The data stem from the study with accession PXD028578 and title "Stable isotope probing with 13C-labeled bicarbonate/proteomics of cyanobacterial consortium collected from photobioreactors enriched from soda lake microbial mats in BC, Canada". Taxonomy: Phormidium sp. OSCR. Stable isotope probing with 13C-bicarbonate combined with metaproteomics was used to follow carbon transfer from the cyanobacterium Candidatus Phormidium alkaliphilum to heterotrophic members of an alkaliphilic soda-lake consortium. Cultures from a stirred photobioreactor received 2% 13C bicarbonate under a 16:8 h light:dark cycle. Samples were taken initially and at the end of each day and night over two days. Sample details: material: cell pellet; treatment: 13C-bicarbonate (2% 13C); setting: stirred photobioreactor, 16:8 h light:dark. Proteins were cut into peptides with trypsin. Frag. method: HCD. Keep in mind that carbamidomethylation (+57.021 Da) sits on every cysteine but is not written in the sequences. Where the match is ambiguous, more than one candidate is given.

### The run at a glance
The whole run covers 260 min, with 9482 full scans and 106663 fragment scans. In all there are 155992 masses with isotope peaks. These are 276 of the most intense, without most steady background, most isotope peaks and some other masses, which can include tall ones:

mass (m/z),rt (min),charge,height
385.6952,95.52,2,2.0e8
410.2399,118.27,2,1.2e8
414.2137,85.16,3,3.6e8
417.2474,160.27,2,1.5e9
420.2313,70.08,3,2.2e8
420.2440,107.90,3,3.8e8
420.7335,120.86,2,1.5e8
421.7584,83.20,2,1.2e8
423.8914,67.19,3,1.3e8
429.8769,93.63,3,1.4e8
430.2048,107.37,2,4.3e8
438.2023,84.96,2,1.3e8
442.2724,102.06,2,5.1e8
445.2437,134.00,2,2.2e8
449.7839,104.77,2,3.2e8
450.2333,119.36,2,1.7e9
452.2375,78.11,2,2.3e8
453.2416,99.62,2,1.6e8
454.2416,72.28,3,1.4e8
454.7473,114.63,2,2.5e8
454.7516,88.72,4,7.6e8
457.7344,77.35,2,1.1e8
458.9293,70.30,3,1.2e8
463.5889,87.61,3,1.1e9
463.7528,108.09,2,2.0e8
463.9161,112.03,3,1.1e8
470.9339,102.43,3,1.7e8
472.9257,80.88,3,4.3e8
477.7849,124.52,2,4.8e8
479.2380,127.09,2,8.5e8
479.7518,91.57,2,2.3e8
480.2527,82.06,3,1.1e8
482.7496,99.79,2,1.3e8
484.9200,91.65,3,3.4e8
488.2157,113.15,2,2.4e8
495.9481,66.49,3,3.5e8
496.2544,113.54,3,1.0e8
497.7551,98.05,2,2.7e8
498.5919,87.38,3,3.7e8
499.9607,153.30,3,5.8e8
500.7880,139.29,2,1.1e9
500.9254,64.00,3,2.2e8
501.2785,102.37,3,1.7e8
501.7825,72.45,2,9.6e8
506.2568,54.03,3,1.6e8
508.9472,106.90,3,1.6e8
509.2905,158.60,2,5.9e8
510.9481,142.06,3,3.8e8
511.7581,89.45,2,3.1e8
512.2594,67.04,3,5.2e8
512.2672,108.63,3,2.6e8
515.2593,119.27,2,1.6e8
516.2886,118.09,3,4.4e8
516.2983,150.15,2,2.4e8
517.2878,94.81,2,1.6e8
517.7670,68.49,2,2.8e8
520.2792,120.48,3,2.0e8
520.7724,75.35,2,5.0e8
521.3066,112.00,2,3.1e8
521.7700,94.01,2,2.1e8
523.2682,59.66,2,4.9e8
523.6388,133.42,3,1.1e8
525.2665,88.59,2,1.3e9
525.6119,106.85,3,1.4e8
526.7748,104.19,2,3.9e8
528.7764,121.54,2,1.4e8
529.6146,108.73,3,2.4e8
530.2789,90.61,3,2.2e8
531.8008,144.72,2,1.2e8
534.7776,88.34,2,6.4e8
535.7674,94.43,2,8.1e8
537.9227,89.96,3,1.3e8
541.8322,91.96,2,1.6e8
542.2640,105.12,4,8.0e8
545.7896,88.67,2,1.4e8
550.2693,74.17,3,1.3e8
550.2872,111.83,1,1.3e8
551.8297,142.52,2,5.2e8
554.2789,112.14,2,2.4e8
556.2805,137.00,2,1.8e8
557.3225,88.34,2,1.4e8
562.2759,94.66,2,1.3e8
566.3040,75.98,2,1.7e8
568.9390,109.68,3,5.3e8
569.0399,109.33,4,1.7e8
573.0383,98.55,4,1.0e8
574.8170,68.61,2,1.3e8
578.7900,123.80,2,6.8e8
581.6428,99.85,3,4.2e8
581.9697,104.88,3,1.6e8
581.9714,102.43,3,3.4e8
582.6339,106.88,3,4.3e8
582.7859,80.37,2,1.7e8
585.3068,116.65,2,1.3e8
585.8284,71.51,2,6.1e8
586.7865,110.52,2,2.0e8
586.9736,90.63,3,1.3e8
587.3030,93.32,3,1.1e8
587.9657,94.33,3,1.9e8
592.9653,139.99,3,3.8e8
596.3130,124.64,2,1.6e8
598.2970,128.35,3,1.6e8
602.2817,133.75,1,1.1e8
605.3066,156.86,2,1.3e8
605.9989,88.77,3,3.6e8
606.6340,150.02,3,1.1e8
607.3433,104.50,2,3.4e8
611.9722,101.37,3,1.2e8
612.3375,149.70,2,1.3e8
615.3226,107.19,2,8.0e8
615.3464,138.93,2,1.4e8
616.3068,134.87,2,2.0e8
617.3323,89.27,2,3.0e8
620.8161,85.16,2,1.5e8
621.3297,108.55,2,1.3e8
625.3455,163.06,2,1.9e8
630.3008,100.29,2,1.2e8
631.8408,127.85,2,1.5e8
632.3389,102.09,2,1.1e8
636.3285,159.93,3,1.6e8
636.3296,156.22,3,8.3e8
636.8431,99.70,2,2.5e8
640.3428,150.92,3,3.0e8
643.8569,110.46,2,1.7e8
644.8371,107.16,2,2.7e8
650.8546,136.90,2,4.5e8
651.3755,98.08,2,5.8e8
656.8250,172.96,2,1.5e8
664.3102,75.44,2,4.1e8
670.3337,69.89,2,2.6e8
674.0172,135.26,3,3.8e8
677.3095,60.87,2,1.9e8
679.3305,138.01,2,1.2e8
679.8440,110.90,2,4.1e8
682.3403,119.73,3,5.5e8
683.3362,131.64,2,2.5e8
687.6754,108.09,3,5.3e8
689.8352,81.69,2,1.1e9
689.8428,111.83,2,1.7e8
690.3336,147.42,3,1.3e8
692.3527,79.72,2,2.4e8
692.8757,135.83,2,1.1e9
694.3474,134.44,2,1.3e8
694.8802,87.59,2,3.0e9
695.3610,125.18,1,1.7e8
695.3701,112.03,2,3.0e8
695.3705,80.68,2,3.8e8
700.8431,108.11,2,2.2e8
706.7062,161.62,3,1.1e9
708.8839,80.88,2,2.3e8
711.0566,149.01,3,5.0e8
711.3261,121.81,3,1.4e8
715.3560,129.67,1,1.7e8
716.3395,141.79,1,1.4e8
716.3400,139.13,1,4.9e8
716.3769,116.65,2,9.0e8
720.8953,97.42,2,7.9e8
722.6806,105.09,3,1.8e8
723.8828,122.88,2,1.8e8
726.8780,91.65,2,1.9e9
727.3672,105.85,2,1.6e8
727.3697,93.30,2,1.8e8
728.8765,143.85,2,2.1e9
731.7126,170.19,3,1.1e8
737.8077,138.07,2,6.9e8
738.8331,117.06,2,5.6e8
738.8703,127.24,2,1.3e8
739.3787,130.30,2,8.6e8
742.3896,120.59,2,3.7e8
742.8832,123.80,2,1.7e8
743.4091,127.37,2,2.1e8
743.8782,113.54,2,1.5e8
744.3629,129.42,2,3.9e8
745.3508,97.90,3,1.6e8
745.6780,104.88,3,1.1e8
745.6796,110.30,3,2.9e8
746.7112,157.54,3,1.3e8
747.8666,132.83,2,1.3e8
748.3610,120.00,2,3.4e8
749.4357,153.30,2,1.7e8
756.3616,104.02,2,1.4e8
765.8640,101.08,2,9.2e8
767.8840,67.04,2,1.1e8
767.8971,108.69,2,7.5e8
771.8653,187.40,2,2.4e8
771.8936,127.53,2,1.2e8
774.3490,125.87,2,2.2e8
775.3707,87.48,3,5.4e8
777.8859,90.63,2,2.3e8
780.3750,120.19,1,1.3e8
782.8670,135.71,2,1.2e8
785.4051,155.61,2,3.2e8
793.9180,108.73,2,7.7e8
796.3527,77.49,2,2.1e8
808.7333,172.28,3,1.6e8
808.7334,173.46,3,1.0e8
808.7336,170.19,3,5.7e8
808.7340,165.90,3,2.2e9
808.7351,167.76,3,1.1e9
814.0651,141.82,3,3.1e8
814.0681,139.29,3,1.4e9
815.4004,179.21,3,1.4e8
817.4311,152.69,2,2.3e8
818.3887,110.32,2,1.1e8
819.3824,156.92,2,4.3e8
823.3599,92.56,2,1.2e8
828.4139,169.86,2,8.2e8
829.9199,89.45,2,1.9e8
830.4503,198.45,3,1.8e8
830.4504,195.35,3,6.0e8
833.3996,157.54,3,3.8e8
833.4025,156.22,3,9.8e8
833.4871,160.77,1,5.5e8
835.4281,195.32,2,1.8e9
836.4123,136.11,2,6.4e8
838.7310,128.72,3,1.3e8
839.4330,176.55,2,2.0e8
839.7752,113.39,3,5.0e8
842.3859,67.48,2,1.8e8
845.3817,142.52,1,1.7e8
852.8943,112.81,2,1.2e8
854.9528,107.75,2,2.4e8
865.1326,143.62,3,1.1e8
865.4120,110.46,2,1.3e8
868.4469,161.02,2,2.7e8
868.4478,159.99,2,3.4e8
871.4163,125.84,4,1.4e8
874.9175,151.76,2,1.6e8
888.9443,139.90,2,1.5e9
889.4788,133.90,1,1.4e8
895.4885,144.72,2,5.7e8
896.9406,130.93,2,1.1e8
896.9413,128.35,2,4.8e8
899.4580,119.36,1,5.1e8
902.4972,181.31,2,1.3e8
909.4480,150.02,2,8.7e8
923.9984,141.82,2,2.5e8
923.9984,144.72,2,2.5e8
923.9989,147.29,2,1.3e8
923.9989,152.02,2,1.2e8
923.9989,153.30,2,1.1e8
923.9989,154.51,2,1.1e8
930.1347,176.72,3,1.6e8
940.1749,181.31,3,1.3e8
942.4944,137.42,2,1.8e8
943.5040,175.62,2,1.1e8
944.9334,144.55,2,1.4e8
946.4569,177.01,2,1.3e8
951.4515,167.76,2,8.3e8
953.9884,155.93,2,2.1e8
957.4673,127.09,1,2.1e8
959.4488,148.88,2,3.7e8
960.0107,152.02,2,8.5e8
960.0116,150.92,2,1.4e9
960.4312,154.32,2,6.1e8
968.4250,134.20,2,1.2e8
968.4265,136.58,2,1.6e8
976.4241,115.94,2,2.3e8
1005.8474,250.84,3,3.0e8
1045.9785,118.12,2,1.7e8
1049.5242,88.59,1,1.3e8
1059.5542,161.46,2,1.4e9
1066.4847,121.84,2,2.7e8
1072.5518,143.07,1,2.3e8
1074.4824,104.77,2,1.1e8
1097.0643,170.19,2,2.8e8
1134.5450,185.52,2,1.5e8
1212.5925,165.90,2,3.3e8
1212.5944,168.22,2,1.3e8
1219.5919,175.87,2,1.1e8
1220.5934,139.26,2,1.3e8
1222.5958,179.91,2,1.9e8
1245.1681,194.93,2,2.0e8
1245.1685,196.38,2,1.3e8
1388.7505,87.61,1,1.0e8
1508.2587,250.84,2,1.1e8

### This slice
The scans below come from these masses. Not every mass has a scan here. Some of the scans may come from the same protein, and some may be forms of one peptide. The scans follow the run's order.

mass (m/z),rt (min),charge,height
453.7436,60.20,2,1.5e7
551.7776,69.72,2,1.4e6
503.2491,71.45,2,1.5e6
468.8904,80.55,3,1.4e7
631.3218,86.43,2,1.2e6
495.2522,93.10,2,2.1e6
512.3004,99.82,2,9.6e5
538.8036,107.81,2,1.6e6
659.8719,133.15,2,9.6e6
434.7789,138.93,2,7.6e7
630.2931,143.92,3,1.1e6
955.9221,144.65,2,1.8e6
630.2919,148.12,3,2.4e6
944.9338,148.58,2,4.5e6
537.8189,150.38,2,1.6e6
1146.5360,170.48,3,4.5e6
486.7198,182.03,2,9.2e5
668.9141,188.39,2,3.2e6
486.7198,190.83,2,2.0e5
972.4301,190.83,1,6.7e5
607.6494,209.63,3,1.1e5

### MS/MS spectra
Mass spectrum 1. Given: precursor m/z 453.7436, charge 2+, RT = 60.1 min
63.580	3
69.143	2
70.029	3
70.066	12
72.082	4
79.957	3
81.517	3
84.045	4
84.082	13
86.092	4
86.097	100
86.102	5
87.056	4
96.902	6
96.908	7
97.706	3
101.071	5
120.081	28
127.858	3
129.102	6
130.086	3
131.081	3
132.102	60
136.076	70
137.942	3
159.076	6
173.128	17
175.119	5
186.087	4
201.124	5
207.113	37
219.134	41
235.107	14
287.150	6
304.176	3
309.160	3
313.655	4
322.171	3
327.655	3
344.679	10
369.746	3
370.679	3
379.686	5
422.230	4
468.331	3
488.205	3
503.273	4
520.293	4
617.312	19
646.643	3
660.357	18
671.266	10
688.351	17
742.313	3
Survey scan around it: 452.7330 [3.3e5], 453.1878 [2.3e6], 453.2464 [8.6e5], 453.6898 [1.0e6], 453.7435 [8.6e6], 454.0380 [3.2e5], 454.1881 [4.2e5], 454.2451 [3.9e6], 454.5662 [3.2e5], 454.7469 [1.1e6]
What it could be:
* FRQANASL	95%
Peak identities: imm(Q-17) = 84.045, imm(L/I) = 86.097, imm(N) = 87.056, imm(Q) = 101.071, imm(F) = 120.081, internal AS-28 = 131.081, y1 = 132.102, internal AS = 159.076, internal AN = 186.087, y2-18 = 201.124, y2 = 219.134, b2-17 = 287.150, b2 = 304.176, b5^2 = 309.160, b6^2 = 344.679, b7-17^2 = 379.686, b4 = 503.273, b5 = 617.312, a6 = 660.357, b6 = 688.351

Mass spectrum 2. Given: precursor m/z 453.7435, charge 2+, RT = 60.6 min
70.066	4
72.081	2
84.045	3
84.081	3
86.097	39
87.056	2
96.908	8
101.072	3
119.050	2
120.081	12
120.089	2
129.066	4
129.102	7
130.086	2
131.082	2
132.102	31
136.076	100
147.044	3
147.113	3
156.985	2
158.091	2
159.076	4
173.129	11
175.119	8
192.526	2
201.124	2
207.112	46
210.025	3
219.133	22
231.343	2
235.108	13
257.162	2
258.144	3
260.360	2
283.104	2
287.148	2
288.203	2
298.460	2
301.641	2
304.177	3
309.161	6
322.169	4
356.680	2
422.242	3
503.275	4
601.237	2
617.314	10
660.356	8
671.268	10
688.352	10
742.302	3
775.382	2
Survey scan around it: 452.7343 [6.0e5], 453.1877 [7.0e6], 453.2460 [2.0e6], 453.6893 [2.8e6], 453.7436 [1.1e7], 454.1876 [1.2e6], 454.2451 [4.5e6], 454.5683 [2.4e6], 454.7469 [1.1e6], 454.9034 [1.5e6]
Same precursor as scan 1. The peaks in common include scan 1's b2, b4, b5, b5^2, b6, y1 and y2.
What it could be:
* FRQANASL	98%
Peak identities: imm(Q-17) = 84.045, imm(L/I) = 86.097, imm(N) = 87.056, imm(Q) = 101.072, imm(F) = 120.081, y1 = 132.102, y2-18 = 201.124, y2 = 219.133, b2-17 = 287.148, b2 = 304.177, b5^2 = 309.161, b4 = 503.275, b5 = 617.314, a6 = 660.356, b6 = 688.352, b7 = 775.382

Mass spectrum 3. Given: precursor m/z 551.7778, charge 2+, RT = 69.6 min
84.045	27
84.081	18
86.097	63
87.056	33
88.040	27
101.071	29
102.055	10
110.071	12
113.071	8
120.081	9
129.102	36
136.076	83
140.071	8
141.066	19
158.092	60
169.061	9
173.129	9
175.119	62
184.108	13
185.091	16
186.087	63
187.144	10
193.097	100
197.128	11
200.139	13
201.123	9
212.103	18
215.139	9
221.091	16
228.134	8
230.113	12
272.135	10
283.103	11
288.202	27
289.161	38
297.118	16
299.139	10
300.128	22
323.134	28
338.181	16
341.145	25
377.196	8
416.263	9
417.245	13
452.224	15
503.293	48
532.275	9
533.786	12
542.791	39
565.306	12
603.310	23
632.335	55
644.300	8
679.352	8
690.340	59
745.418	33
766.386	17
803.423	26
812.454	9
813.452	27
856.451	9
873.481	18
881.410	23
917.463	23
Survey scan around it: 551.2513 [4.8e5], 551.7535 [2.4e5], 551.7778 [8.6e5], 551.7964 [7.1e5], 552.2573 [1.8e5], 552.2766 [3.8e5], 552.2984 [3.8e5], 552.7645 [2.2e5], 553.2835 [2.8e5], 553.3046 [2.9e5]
What it could be:
* NANLSADEIR	99%
Peak identities: imm(E-18) = 84.045, imm(L/I) = 86.097, a1 = 87.056, imm(D) = 88.040, imm(E) = 102.055, a2 = 158.092, b2-17 = 169.061, y1 = 175.119, b2 = 186.087, a3 = 272.135, b3-17 = 283.103, y2 = 288.202, b3 = 300.128, y3 = 417.245, y4 = 532.275, y5 = 603.310, y6 = 690.340, y7 = 803.423, y8 = 917.463

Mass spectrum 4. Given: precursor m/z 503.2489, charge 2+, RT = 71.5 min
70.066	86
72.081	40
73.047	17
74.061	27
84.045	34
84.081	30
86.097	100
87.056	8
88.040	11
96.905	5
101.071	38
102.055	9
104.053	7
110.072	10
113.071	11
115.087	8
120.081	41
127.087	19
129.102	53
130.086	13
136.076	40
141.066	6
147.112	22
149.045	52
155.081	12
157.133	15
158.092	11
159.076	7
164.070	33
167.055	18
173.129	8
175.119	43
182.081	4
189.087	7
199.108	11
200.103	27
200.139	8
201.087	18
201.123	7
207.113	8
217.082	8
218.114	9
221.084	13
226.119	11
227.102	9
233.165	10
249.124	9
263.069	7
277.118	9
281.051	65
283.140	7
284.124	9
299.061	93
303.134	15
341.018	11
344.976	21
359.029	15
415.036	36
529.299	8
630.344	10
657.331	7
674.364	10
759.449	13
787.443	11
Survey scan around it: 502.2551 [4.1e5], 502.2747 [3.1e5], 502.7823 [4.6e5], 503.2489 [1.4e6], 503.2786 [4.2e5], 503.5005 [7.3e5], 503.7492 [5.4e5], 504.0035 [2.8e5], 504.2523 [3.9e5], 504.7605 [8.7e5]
What it could be:
* M[Oxidation]DITPDAVK	98%
Peak identities: imm(P) = 70.066, imm(V) = 72.081, imm(T) = 74.061, imm(K-17) = 84.081, imm(L/I) = 86.097, imm(D) = 88.040, imm(M) = 104.053, y1-18 = 129.102, y1-17 = 130.086, y1 = 147.112, b2 = 263.069, internal PDA = 284.124, y5 = 529.299, y6 = 630.344

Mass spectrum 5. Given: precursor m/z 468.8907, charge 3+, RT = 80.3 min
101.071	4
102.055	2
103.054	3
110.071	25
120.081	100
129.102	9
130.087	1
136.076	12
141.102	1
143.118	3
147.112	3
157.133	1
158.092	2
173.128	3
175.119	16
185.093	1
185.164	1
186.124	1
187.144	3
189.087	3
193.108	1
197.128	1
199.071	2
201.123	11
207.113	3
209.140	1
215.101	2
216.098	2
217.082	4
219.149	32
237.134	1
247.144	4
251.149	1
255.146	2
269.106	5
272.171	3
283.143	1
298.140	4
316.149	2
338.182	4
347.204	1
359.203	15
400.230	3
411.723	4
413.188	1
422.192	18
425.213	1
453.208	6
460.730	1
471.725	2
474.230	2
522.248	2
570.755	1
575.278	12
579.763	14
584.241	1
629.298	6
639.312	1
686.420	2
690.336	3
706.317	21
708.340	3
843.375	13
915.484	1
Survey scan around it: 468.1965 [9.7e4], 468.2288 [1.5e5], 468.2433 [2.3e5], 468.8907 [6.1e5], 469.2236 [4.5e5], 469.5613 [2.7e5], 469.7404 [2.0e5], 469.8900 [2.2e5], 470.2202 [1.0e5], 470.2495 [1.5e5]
What it could be:
* FVDTVHM[Oxidation]TDAPR	55%
* FVDTVHMTDAP[Oxidation]R	40%
The fragments leave the site open.
Peak identities under the best match: imm(H) = 110.071, imm(F) = 120.081, y1-17 = 158.092, internal TV-28 = 173.128, y1 = 175.119, internal DT-28 = 189.087, internal DT-18 = 199.071, internal TV = 201.123, internal VH-28 = 209.140, internal VD = 215.101, internal DT = 217.082, a2 = 219.149, internal VH = 237.134, b2 = 247.144, y2-17 = 255.146, y2 = 272.171, internal VDT-18 = 298.140, internal VDT = 316.149, internal TVH = 338.182, y7-18^2 = 413.188, y7^2 = 422.192, internal DTVH = 453.208, y8^2 = 471.725, y9^2 = 522.248, y10-18^2 = 570.755, y10^2 = 579.763, y11^2 = 629.298, y6 = 706.317, y7 = 843.375

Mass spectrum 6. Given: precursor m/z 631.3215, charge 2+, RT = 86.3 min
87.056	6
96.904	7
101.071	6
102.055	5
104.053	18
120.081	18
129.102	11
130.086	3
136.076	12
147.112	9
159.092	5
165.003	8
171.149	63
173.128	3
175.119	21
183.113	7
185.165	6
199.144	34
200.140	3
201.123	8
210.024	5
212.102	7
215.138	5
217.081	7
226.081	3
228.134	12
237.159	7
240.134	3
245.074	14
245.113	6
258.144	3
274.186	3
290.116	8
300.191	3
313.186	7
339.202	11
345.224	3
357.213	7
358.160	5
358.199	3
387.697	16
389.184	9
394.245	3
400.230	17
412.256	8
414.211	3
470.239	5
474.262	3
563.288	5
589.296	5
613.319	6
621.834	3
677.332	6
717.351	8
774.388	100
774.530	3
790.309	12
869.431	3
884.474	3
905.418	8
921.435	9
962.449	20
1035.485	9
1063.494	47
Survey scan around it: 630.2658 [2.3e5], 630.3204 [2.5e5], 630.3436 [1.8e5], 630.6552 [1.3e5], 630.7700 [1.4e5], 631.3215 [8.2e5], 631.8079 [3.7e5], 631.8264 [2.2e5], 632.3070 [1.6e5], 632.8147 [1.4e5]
What it could be:
* VVTGMPNYPQR	99%
Peak identities: imm(N) = 87.056, imm(Q) = 101.071, imm(M) = 104.053, imm(Y) = 136.076, a2 = 171.149, internal VT-28 = 173.128, y1 = 175.119, internal VT-18 = 183.113, b2 = 199.144, internal VT = 201.123, internal PN = 212.102, internal VTG-18 = 240.134, internal VTG = 258.144, internal TGM = 290.116, b3 = 300.191, b4-18 = 339.202, b4 = 357.213, y6^2 = 387.697, internal YPQ = 389.184, y3 = 400.230, b5-18 = 470.239, y4 = 563.288, y5 = 677.332, y6 = 774.388, y7 = 905.418, y8 = 962.449, y9 = 1063.494

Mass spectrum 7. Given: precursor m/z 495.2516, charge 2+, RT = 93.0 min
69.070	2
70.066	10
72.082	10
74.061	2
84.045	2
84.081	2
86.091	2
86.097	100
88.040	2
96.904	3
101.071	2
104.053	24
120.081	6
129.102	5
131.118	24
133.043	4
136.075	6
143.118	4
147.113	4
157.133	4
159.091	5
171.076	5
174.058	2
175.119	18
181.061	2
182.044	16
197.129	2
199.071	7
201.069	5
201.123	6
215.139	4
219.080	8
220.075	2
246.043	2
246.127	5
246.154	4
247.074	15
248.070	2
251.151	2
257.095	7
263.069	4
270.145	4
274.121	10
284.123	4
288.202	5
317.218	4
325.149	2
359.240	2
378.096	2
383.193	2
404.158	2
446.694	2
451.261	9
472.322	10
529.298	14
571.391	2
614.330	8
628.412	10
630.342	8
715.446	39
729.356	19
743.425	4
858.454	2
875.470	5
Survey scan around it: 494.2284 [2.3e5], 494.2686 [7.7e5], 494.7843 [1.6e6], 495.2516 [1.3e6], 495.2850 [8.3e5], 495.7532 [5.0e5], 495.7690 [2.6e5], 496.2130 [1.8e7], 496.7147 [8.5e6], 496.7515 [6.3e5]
Relative to scan 4, the neutral mass is about 15.99 Da lighter. The peaks in common include that scan's y1, y5 and y6. Moved by the same mass: that scan's b2 to 247.074.
What it could be:
* MDITPDAVK	99%
Peak identities: imm(P) = 70.066, imm(V) = 72.082, imm(T) = 74.061, imm(K-17) = 84.081, imm(L/I) = 86.097, imm(D) = 88.040, imm(M) = 104.053, y1-18 = 129.102, y1 = 147.113, a2 = 219.080, b2 = 247.074, internal PDA = 284.123, y3 = 317.218, internal PDAV = 383.193, y5 = 529.298, y6 = 630.342, y7 = 743.425, y8 = 858.454

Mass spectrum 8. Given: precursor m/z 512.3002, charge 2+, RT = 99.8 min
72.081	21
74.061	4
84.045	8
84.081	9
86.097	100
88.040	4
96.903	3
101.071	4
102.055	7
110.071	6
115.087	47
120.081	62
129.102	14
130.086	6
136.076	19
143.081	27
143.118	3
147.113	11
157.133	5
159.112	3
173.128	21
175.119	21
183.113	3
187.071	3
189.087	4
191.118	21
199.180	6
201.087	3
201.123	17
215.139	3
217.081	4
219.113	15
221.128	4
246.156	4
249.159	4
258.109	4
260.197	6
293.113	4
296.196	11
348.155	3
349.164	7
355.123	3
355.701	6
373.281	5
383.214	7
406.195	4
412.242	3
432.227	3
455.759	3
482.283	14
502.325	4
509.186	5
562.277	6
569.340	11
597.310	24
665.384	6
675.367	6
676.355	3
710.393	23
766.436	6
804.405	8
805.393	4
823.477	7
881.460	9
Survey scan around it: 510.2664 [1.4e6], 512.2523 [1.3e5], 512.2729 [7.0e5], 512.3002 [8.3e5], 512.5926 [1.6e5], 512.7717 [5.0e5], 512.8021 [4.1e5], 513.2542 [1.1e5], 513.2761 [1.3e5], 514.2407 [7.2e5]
What it could be:
* LSILDVHAR	99%
Peak identities: imm(V) = 72.081, imm(L/I) = 86.097, imm(D) = 88.040, imm(H) = 110.071, a2 = 173.128, y1 = 175.119, b2-18 = 183.113, b2 = 201.123, y2 = 246.156, b3-18 = 296.196, y6^2 = 355.701, y3 = 383.214, y7^2 = 412.242, y8^2 = 455.759, y4 = 482.283, y5 = 597.310, y6 = 710.393, y7 = 823.477
Looks chimeric with: AADTYELLK (2+, m/z 512.27): b2 = 143.081, y1 = 147.113, b3 = 258.109, y2 = 260.197, y3 = 373.281, y4 = 502.325, y5 = 665.384, y6 = 766.436, y7 = 881.460

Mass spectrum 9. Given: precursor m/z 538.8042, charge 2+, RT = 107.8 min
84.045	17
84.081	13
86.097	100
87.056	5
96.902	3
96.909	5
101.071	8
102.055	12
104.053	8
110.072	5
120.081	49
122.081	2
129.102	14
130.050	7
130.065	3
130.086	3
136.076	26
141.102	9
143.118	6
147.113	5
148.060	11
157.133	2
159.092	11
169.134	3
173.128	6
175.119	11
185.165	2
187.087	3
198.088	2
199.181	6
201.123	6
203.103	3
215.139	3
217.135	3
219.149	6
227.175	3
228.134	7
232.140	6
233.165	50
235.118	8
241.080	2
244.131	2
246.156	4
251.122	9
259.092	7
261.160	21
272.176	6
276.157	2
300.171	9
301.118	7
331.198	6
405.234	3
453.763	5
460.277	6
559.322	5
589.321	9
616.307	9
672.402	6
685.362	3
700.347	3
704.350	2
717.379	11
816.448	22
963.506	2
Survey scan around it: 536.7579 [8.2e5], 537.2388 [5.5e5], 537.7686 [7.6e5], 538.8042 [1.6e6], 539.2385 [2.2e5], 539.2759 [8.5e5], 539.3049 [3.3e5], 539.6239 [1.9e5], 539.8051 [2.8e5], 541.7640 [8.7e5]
What it could be:
* LFVQEAIEK	99%
Peak identities: imm(E-18) = 84.045, imm(K-17) = 84.081, imm(L/I) = 86.097, imm(Q) = 101.071, imm(E) = 102.055, imm(F) = 120.081, y1-18 = 129.102, y1-17 = 130.086, y1 = 147.113, internal VQ = 228.134, a2 = 233.165, b2 = 261.160, y2 = 276.157, y4 = 460.277, y5 = 589.321, y6-17 = 700.347, y6 = 717.379, y7 = 816.448

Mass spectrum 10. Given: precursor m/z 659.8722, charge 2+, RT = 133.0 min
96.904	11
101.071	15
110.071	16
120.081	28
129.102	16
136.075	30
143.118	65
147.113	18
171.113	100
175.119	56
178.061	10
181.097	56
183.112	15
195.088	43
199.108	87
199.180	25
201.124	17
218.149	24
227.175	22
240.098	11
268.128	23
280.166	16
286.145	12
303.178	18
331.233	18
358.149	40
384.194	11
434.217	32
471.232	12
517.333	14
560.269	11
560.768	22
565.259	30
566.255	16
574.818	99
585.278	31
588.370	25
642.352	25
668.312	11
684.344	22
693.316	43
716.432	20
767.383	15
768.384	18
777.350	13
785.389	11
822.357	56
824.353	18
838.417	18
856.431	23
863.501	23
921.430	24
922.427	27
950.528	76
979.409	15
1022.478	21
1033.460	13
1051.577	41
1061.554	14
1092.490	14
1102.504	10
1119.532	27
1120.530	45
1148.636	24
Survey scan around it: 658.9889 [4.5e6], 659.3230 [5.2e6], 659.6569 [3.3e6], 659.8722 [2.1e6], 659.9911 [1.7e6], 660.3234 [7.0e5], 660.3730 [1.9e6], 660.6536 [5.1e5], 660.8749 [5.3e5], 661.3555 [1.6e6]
What it could be:
* GIPTSFQASVLAK	99%
Peak identities: imm(Q) = 101.071, imm(F) = 120.081, y1-18 = 129.102, a2 = 143.118, y1 = 147.113, b2 = 171.113, y2-17 = 201.124, y2 = 218.149, y3 = 331.233, y5 = 517.333, y11^2 = 574.818, y6 = 588.370, y7 = 716.432, b8-17 = 785.389, y8 = 863.501, y9 = 950.528, y10 = 1051.577, y11 = 1148.636

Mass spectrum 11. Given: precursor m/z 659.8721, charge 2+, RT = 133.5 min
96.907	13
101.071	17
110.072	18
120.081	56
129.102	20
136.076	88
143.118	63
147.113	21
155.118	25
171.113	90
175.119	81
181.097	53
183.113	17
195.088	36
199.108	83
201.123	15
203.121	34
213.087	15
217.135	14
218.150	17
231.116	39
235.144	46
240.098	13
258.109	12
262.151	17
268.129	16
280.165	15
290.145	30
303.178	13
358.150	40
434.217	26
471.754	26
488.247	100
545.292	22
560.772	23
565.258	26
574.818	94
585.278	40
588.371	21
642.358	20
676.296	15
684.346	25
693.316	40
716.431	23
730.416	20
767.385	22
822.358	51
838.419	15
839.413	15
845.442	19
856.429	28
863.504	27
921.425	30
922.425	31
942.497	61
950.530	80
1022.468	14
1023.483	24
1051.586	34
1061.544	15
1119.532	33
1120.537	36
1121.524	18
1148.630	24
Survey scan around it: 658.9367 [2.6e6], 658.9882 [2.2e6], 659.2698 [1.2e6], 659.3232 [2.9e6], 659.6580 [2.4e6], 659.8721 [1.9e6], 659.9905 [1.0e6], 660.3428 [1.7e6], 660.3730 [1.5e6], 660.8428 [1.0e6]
The same precursor as scan 10. Shared peaks include that scan's y2, y6, y7, y8, y9, y10, y11 and y11^2.
What it could be:
* GIPTSFQASVLAK	99%
Peak identities: imm(Q) = 101.071, imm(F) = 120.081, y1-18 = 129.102, a2 = 143.118, y1 = 147.113, b2 = 171.113, y2-17 = 201.123, y2 = 218.150, y11^2 = 574.818, y6 = 588.371, y7 = 716.431, y8 = 863.504, y9 = 950.530, y10 = 1051.586, y11 = 1148.630

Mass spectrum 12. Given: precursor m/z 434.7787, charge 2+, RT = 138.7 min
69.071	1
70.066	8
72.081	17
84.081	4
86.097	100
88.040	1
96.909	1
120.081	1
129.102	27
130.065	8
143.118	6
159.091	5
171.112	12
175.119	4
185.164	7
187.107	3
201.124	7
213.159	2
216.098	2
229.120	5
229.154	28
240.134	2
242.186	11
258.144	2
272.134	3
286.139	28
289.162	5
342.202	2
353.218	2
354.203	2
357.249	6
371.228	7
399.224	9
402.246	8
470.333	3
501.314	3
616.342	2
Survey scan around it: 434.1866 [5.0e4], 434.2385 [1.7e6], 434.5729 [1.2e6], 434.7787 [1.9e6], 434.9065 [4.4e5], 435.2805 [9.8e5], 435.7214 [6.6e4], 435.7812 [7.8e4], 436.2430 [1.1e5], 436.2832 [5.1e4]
What it could be:
* AVLDIPLK	20%
* VDALLPLK	10%
More than one peptide fits the precursor and some of the fragments.
Peak identities under the best match: imm(P) = 70.066, imm(V) = 72.081, imm(K-17) = 84.081, imm(L/I) = 86.097, imm(D) = 88.040, y1-18 = 129.102, a2 = 143.118, b2 = 171.112, internal VL-28 = 185.164, internal LD-28 = 201.124, internal VL = 213.159, internal LD = 229.120, y2-18 = 242.186, internal LDI = 342.202, y3 = 357.249, a4 = 371.228, b4 = 399.224, y4 = 470.333

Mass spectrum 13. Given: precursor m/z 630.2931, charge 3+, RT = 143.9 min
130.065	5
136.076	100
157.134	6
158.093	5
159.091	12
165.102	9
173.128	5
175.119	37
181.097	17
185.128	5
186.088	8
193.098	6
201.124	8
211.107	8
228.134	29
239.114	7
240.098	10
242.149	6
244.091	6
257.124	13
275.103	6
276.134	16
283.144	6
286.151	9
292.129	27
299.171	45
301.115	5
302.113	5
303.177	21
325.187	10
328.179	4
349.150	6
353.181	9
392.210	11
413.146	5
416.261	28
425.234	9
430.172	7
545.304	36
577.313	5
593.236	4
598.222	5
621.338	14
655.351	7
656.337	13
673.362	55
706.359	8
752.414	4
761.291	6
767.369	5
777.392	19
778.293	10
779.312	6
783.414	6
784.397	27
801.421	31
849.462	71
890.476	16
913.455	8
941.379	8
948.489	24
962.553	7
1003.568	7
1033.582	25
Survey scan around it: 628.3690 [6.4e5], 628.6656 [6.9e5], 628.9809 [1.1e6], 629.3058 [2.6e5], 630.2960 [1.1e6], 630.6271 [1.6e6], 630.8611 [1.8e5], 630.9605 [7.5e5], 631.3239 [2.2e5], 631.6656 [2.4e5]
What it could be:
* YQWDQGYFQQEIQR	99%
Peak identities: imm(Y) = 136.076, y1-17 = 158.093, imm(W) = 159.091, y1 = 175.119, internal QG = 186.088, internal IQ = 242.149, internal DQ = 244.091, internal QQ = 257.124, b2-17 = 275.103, internal FQ = 276.134, y2-17 = 286.151, b2 = 292.129, internal DQG = 301.115, internal WD = 302.113, y2 = 303.177, y5-18^2 = 328.179, internal QGY = 349.150, y6-18^2 = 392.210, y3 = 416.261, internal QWD = 430.172, y4 = 545.304, b4 = 593.236, y5-18 = 655.351, y5-17 = 656.337, y5 = 673.362, b6-17 = 761.291, y6-18 = 783.414, y6-17 = 784.397, y6 = 801.421, b7 = 941.379, y7 = 948.489

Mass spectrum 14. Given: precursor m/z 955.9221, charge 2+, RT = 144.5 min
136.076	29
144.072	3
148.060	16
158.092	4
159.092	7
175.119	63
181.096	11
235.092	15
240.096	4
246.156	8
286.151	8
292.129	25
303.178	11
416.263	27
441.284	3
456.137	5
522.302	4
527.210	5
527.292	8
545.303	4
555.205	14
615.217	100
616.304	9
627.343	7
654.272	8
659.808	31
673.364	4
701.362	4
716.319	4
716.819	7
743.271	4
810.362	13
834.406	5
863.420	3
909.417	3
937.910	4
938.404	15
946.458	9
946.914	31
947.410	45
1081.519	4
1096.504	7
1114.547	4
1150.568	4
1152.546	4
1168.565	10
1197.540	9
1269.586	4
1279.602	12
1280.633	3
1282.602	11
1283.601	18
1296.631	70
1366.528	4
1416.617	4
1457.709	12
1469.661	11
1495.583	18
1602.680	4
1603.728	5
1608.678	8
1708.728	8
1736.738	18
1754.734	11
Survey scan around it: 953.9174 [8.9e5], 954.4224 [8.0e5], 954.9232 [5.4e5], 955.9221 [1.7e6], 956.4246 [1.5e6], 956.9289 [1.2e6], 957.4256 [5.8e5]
Against scan 13, this peptide measures about 21.97 Da heavier. Recurring here: scan 13's b2, y1, y2, y3, y4 and y5. Moved by the same mass: that scan's b4 to 615.217.
What it could be:
* YQWDQGYFQQEIQR plus a sodium ion in place of a proton (+21.982 Da), site not determined	90%
Peak identities: imm(Y) = 136.076, y1-17 = 158.092, imm(W) = 159.092, y1 = 175.119, y2-17 = 286.151, b2 = 292.129, y2 = 303.178, y3 = 416.263, y4-18 = 527.292, y4 = 545.303, b4 = 615.217, y5 = 673.364, b5 = 743.271, y12^2 = 810.362, p-18^2 = 946.914, p-17^2 = 947.410, y9-18 = 1150.568, y9 = 1168.565, y10-17 = 1279.602, y10 = 1296.631, b10 = 1366.528, y11-17 = 1416.617, b11 = 1495.583, y12-17 = 1602.680, b12 = 1608.678, a13 = 1708.728, b13 = 1736.738

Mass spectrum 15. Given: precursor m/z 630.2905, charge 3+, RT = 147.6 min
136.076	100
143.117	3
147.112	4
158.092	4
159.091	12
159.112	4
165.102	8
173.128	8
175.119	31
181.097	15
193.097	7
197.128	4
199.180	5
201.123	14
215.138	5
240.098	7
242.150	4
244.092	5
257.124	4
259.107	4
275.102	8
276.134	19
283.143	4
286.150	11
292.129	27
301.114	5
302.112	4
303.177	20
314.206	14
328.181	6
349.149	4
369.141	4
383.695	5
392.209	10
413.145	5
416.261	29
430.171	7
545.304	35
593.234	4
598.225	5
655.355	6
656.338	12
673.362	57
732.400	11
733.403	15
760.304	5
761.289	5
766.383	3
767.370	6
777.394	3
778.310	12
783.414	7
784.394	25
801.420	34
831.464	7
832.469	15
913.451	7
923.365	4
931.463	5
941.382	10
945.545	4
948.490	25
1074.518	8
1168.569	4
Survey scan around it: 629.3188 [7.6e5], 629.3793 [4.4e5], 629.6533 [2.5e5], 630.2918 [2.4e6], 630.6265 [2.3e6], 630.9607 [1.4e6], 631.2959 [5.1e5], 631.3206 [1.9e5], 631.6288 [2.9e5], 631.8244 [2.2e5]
The same precursor as scan 13, but 4 min later. Recurring here: that scan's b7, y1, y2, y3, y4, y5, y6 and y7.
What it could be:
* YQWDQGYFQQEIQR	99%
Peak identities: imm(Y) = 136.076, y1-17 = 158.092, imm(W) = 159.091, y1 = 175.119, internal IQ = 242.150, internal DQ = 244.092, internal QQ = 257.124, b2-17 = 275.102, internal FQ = 276.134, y2-17 = 286.150, b2 = 292.129, internal DQG = 301.114, internal WD = 302.112, y2 = 303.177, y5-18^2 = 328.181, internal QGY = 349.149, y6-18^2 = 392.209, y3 = 416.261, internal QWD = 430.171, y4 = 545.304, b4 = 593.234, y5-18 = 655.355, y5-17 = 656.338, y5 = 673.362, b6-18 = 760.304, b6-17 = 761.289, b6 = 778.310, y6-18 = 783.414, y6-17 = 784.394, y6 = 801.420, b7-18 = 923.365, y7-17 = 931.463, b7 = 941.382, y7 = 948.490, y9 = 1168.569

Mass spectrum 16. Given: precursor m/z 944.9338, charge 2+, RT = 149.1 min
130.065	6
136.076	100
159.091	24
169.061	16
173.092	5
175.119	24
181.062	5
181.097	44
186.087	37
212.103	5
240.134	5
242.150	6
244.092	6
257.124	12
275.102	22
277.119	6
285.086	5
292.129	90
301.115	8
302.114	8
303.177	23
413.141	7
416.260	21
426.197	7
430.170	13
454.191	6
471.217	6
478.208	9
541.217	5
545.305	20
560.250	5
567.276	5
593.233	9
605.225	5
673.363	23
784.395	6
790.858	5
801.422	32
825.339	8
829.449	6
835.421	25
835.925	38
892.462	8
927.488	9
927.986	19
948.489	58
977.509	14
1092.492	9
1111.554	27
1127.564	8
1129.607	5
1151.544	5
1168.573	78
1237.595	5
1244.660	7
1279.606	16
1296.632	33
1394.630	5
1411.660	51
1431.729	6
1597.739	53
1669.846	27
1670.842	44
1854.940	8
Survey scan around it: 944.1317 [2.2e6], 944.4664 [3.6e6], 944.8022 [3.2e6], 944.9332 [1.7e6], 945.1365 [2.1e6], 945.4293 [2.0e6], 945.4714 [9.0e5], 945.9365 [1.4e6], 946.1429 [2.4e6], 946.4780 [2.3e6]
The same neutral mass as scan 15, at another charge, but 2 min later. Recurring here: scan 15's y1, y2, y3, y4, y5, y6, y7 and y9.
What it could be:
* YQWDQGYFQQEIQR	99%
Peak identities: imm(Y) = 136.076, imm(W) = 159.091, y1 = 175.119, internal QG = 186.087, internal IQ = 242.150, internal DQ = 244.092, internal QQ = 257.124, b2-17 = 275.102, b2 = 292.129, internal DQG = 301.115, internal WD = 302.114, y2 = 303.177, y3 = 416.260, internal QWD = 430.170, b3 = 478.208, y4 = 545.305, b4 = 593.233, y5 = 673.363, y6-17 = 784.395, y12-17^2 = 790.858, y6 = 801.422, y7 = 948.489, y8 = 1111.554, y9-17 = 1151.544, y9 = 1168.573, y10-17 = 1279.606, y10 = 1296.632, y11-17 = 1394.630, y11 = 1411.660, y12 = 1597.739

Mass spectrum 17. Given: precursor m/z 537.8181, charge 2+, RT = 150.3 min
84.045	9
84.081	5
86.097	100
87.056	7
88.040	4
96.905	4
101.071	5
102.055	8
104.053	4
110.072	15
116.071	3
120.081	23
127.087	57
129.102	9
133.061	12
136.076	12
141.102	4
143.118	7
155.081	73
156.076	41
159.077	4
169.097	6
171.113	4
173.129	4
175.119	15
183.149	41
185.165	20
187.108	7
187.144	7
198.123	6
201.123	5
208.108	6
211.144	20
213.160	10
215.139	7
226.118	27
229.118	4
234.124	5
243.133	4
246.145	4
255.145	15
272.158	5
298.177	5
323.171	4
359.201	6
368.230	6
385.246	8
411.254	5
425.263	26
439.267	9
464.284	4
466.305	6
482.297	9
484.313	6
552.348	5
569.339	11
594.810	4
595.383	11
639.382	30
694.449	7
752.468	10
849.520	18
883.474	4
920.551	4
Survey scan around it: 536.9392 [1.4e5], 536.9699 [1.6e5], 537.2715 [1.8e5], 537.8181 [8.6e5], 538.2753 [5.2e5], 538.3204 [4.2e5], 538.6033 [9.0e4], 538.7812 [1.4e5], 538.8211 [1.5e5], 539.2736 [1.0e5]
What it could be:
* GPAPLSLALVH	99%
Peak identities: imm(L/I) = 86.097, imm(H) = 110.072, a2 = 127.087, internal PA-28 = 141.102, b2 = 155.081, y1 = 156.076, internal PA = 169.097, internal LS-28 = 173.129, internal PL-28 = 183.149, internal LV-28 = 185.165, a3 = 198.123, internal LS = 201.123, b3-18 = 208.108, internal PL = 211.144, internal LV = 213.160, b3 = 226.118, y2 = 255.145, internal SLA = 272.158, internal PLS = 298.177, b4 = 323.171, y3 = 368.230, internal LSLA = 385.246, y8^2 = 425.263, y4 = 439.267, internal PLSLA = 482.297, y5 = 552.348, internal PLSLAL = 595.383, y6 = 639.382, y7 = 752.468, y8 = 849.520, y9 = 920.551

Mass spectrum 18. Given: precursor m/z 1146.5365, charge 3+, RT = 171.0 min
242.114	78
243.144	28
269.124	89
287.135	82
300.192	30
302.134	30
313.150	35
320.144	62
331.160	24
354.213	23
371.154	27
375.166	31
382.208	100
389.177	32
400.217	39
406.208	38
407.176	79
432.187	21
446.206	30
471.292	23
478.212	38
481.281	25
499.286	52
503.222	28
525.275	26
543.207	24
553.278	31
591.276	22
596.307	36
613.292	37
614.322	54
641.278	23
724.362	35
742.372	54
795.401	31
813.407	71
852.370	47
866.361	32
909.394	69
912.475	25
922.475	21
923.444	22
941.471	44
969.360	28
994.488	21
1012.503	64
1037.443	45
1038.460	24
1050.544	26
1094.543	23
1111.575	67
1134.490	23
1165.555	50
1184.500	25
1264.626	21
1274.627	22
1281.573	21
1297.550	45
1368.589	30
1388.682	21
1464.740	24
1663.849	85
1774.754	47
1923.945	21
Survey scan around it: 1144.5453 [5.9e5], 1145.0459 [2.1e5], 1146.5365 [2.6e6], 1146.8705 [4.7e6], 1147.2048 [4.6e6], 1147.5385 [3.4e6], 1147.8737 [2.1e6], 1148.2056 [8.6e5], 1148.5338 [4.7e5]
What it could be: no peptide assigned

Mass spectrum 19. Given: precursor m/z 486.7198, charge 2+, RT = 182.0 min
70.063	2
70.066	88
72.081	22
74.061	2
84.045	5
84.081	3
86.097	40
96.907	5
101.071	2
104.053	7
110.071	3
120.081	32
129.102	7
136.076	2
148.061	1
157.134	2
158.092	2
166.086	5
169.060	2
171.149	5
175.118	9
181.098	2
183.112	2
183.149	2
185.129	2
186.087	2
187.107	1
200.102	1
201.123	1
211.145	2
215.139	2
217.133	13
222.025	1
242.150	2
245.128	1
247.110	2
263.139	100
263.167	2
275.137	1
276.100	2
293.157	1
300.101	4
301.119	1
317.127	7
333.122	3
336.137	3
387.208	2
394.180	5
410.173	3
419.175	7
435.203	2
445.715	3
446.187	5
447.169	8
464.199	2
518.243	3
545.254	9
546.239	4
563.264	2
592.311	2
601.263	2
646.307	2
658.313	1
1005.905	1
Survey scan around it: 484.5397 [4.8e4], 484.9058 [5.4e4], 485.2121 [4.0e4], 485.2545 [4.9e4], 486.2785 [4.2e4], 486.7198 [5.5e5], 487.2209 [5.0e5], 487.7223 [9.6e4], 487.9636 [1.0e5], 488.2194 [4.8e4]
What it could be:
* QGMFVM[Oxidation]PF	99%
Peak identities: imm(P) = 70.066, imm(V) = 72.081, imm(Q-17) = 84.045, a1 = 101.071, imm(M) = 104.053, imm(F) = 120.081, a2 = 158.092, y1 = 166.086, b2-17 = 169.060, b2 = 186.087, y2-18 = 245.128, internal VM[Oxidation] = 247.110, y2 = 263.139, b3-17 = 300.101, b3 = 317.127, internal GMF = 336.137, internal FVM[Oxidation] = 394.180, y3 = 410.173, internal GMFV = 435.203, b4-18 = 446.187, b4-17 = 447.169, b4 = 464.199, b5-18 = 545.254, b5-17 = 546.239, b5 = 563.264, y5-64 = 592.311

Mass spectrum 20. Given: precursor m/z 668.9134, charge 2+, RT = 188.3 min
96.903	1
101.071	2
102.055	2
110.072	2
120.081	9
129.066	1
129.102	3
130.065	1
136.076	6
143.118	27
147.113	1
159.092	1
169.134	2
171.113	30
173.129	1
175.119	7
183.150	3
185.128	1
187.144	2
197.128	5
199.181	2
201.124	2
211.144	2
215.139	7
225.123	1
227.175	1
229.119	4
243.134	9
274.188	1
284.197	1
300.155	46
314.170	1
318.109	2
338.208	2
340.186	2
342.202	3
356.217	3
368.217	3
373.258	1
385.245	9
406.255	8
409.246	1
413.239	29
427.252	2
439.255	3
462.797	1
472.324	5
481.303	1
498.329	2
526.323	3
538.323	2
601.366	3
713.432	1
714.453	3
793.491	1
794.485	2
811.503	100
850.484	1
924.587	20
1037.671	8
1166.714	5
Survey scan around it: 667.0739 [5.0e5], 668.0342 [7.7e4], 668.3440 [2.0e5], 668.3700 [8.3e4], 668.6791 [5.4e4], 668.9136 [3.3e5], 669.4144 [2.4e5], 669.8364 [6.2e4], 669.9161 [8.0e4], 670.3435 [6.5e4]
What it could be:
* AVEIIPLEVVVR	99%
Peak identities: imm(E) = 102.055, a2 = 143.118, b2 = 171.113, y1 = 175.119, internal IP-28 = 183.150, internal II-28 = 199.181, internal VE-28 = 201.124, internal IP = 211.144, internal EI-28 = 215.139, internal EI-18 = 225.123, internal II = 227.175, internal VE = 229.119, internal EI = 243.134, y2 = 274.188, b3 = 300.155, internal EII-18 = 338.208, internal PLE = 340.186, internal VEI = 342.202, internal EII = 356.217, y3 = 373.258, a4 = 385.245, y7^2 = 406.255, b4 = 413.239, internal EVVV = 427.252, internal PLEV = 439.255, y8^2 = 462.797, y4 = 472.324, a5 = 498.329, b5 = 526.323, internal PLEVV = 538.323, y5 = 601.366, y6 = 714.453, y7-18 = 793.491, y7 = 811.503, y8 = 924.587, y9 = 1037.671, y10 = 1166.714

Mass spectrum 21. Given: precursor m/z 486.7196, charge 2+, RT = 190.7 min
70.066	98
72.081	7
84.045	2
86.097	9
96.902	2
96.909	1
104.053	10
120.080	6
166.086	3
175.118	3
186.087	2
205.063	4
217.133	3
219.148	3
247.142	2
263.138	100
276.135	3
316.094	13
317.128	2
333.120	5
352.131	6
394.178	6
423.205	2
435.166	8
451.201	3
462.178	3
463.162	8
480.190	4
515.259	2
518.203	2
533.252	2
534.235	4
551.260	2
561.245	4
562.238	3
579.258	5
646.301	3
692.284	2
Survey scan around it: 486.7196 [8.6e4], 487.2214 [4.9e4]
The same precursor as scan 19, but 9 min later. A modification may sit on another residue here, which would move the fragments between the two sites. The peaks in common include scan 19's b2, y1 and y2.
What it could be:
* QGM[Oxidation]FVMPF	99%
Peak identities: imm(P) = 70.066, imm(V) = 72.081, imm(Q-17) = 84.045, imm(M) = 104.053, imm(F) = 120.080, y1 = 166.086, b2 = 186.087, internal GM[Oxidation] = 205.063, internal FV-28 = 219.148, internal FV = 247.142, y2 = 263.138, b3-17 = 316.094, b3 = 333.120, internal GM[Oxidation]F = 352.131, y3 = 394.178, internal GM[Oxidation]FV = 451.201, b4-18 = 462.178, b4-17 = 463.162, b4 = 480.190, b5-64 = 515.259, a5 = 551.260, b5-18 = 561.245, b5 = 579.258, b6-64 = 646.301, b6-18 = 692.284

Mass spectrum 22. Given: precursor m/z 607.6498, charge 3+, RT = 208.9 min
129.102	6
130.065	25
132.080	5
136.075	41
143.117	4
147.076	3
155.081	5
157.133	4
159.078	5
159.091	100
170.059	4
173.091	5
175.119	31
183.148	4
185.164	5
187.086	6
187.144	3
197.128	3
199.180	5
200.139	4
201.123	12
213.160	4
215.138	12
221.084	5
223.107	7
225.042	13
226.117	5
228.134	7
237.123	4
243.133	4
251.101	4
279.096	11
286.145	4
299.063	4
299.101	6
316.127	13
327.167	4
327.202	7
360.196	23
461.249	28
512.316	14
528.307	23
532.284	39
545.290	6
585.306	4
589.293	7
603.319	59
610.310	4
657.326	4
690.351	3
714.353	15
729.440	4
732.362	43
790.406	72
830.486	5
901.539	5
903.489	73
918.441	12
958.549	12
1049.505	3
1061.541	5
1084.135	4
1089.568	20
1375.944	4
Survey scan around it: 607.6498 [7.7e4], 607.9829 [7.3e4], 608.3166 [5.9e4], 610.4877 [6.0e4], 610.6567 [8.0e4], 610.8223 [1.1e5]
What it could be:
* RELIYDLWEAATGQR	99%
Peak identities: imm(Y) = 136.075, internal AT-18 = 155.081, imm(W) = 159.091, internal AT = 173.091, y1 = 175.119, internal EL-28 = 215.138, internal EL = 243.133, internal YD-28 = 251.101, internal YD = 279.096, internal WE = 316.127, y3 = 360.196, y4 = 461.249, b4 = 512.316, y5 = 532.284, b8^2 = 545.290, y6-18 = 585.306, y6 = 603.319, y7-18 = 714.353, y7 = 732.362, b6 = 790.406, b7 = 903.489, y8 = 918.441, b8 = 1089.568

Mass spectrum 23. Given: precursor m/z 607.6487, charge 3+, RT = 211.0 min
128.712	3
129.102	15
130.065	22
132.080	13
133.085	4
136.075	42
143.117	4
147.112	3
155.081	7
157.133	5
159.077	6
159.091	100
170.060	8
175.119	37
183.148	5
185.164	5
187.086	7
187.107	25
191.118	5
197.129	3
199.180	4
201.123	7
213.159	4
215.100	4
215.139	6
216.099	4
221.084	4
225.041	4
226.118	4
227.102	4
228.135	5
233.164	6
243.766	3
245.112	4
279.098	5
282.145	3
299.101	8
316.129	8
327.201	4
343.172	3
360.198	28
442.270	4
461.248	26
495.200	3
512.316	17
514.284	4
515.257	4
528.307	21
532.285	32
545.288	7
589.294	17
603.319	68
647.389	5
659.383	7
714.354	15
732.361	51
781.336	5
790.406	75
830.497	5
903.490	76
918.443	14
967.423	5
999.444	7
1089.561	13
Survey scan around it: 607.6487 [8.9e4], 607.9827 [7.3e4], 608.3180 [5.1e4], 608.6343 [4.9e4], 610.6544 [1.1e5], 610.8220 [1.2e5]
The same precursor as scan 22, but 2 min later. Shared peaks include scan 22's b8^2, y1, y3, y4, y5, y6, y7 and y8.
What it could be:
* RELIYDLWEAATGQR	99%
Peak identities: imm(Y) = 136.075, internal TG = 159.077, imm(W) = 159.091, y1 = 175.119, b3-18^2 = 191.118, internal YD = 279.098, internal WE = 316.129, y3-17 = 343.172, y3 = 360.198, y4 = 461.248, b4 = 512.316, y5-17 = 515.257, y5 = 532.285, b8^2 = 545.288, y6 = 603.319, y7-18 = 714.354, y7 = 732.361, b6 = 790.406, b7 = 903.490, y8 = 918.443, b8 = 1089.561

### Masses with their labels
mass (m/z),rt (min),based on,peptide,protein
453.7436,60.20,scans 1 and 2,FRQANASL,-
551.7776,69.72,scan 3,NANLSADEIR,-
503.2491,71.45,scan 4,M[Oxidation]DITPDAVK,-
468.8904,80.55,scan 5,FVDTVHM[Oxidation]TDAPR (site uncertain),-
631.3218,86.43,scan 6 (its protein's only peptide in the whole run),VVTGMPNYPQR,Glycosyl transferase group 1 (K9VP92) (rests on one peptide)
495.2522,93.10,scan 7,MDITPDAVK,-
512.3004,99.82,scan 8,LSILDVHAR,-
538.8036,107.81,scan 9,LFVQEAIEK,-
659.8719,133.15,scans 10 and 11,GIPTSFQASVLAK,-
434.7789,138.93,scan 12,AVLDIPLK (only a guess),-
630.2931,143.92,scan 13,YQWDQGYFQQEIQR,-
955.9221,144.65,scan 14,"YQWDQGYFQQEIQR and a sodium ion in place of a proton (+21.982 Da), position not fixed by the fragments",-
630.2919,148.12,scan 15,YQWDQGYFQQEIQR,-
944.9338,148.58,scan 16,YQWDQGYFQQEIQR,-
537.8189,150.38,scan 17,GPAPLSLALVH,-
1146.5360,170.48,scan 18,unknown,-
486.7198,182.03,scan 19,QGMFVM[Oxidation]PF,-
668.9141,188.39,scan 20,AVEIIPLEVVVR,-
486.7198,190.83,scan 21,QGM[Oxidation]FVMPF,-
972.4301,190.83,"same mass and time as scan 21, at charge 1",QGM[Oxidation]FVMPF,-
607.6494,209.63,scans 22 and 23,RELIYDLWEAATGQR,-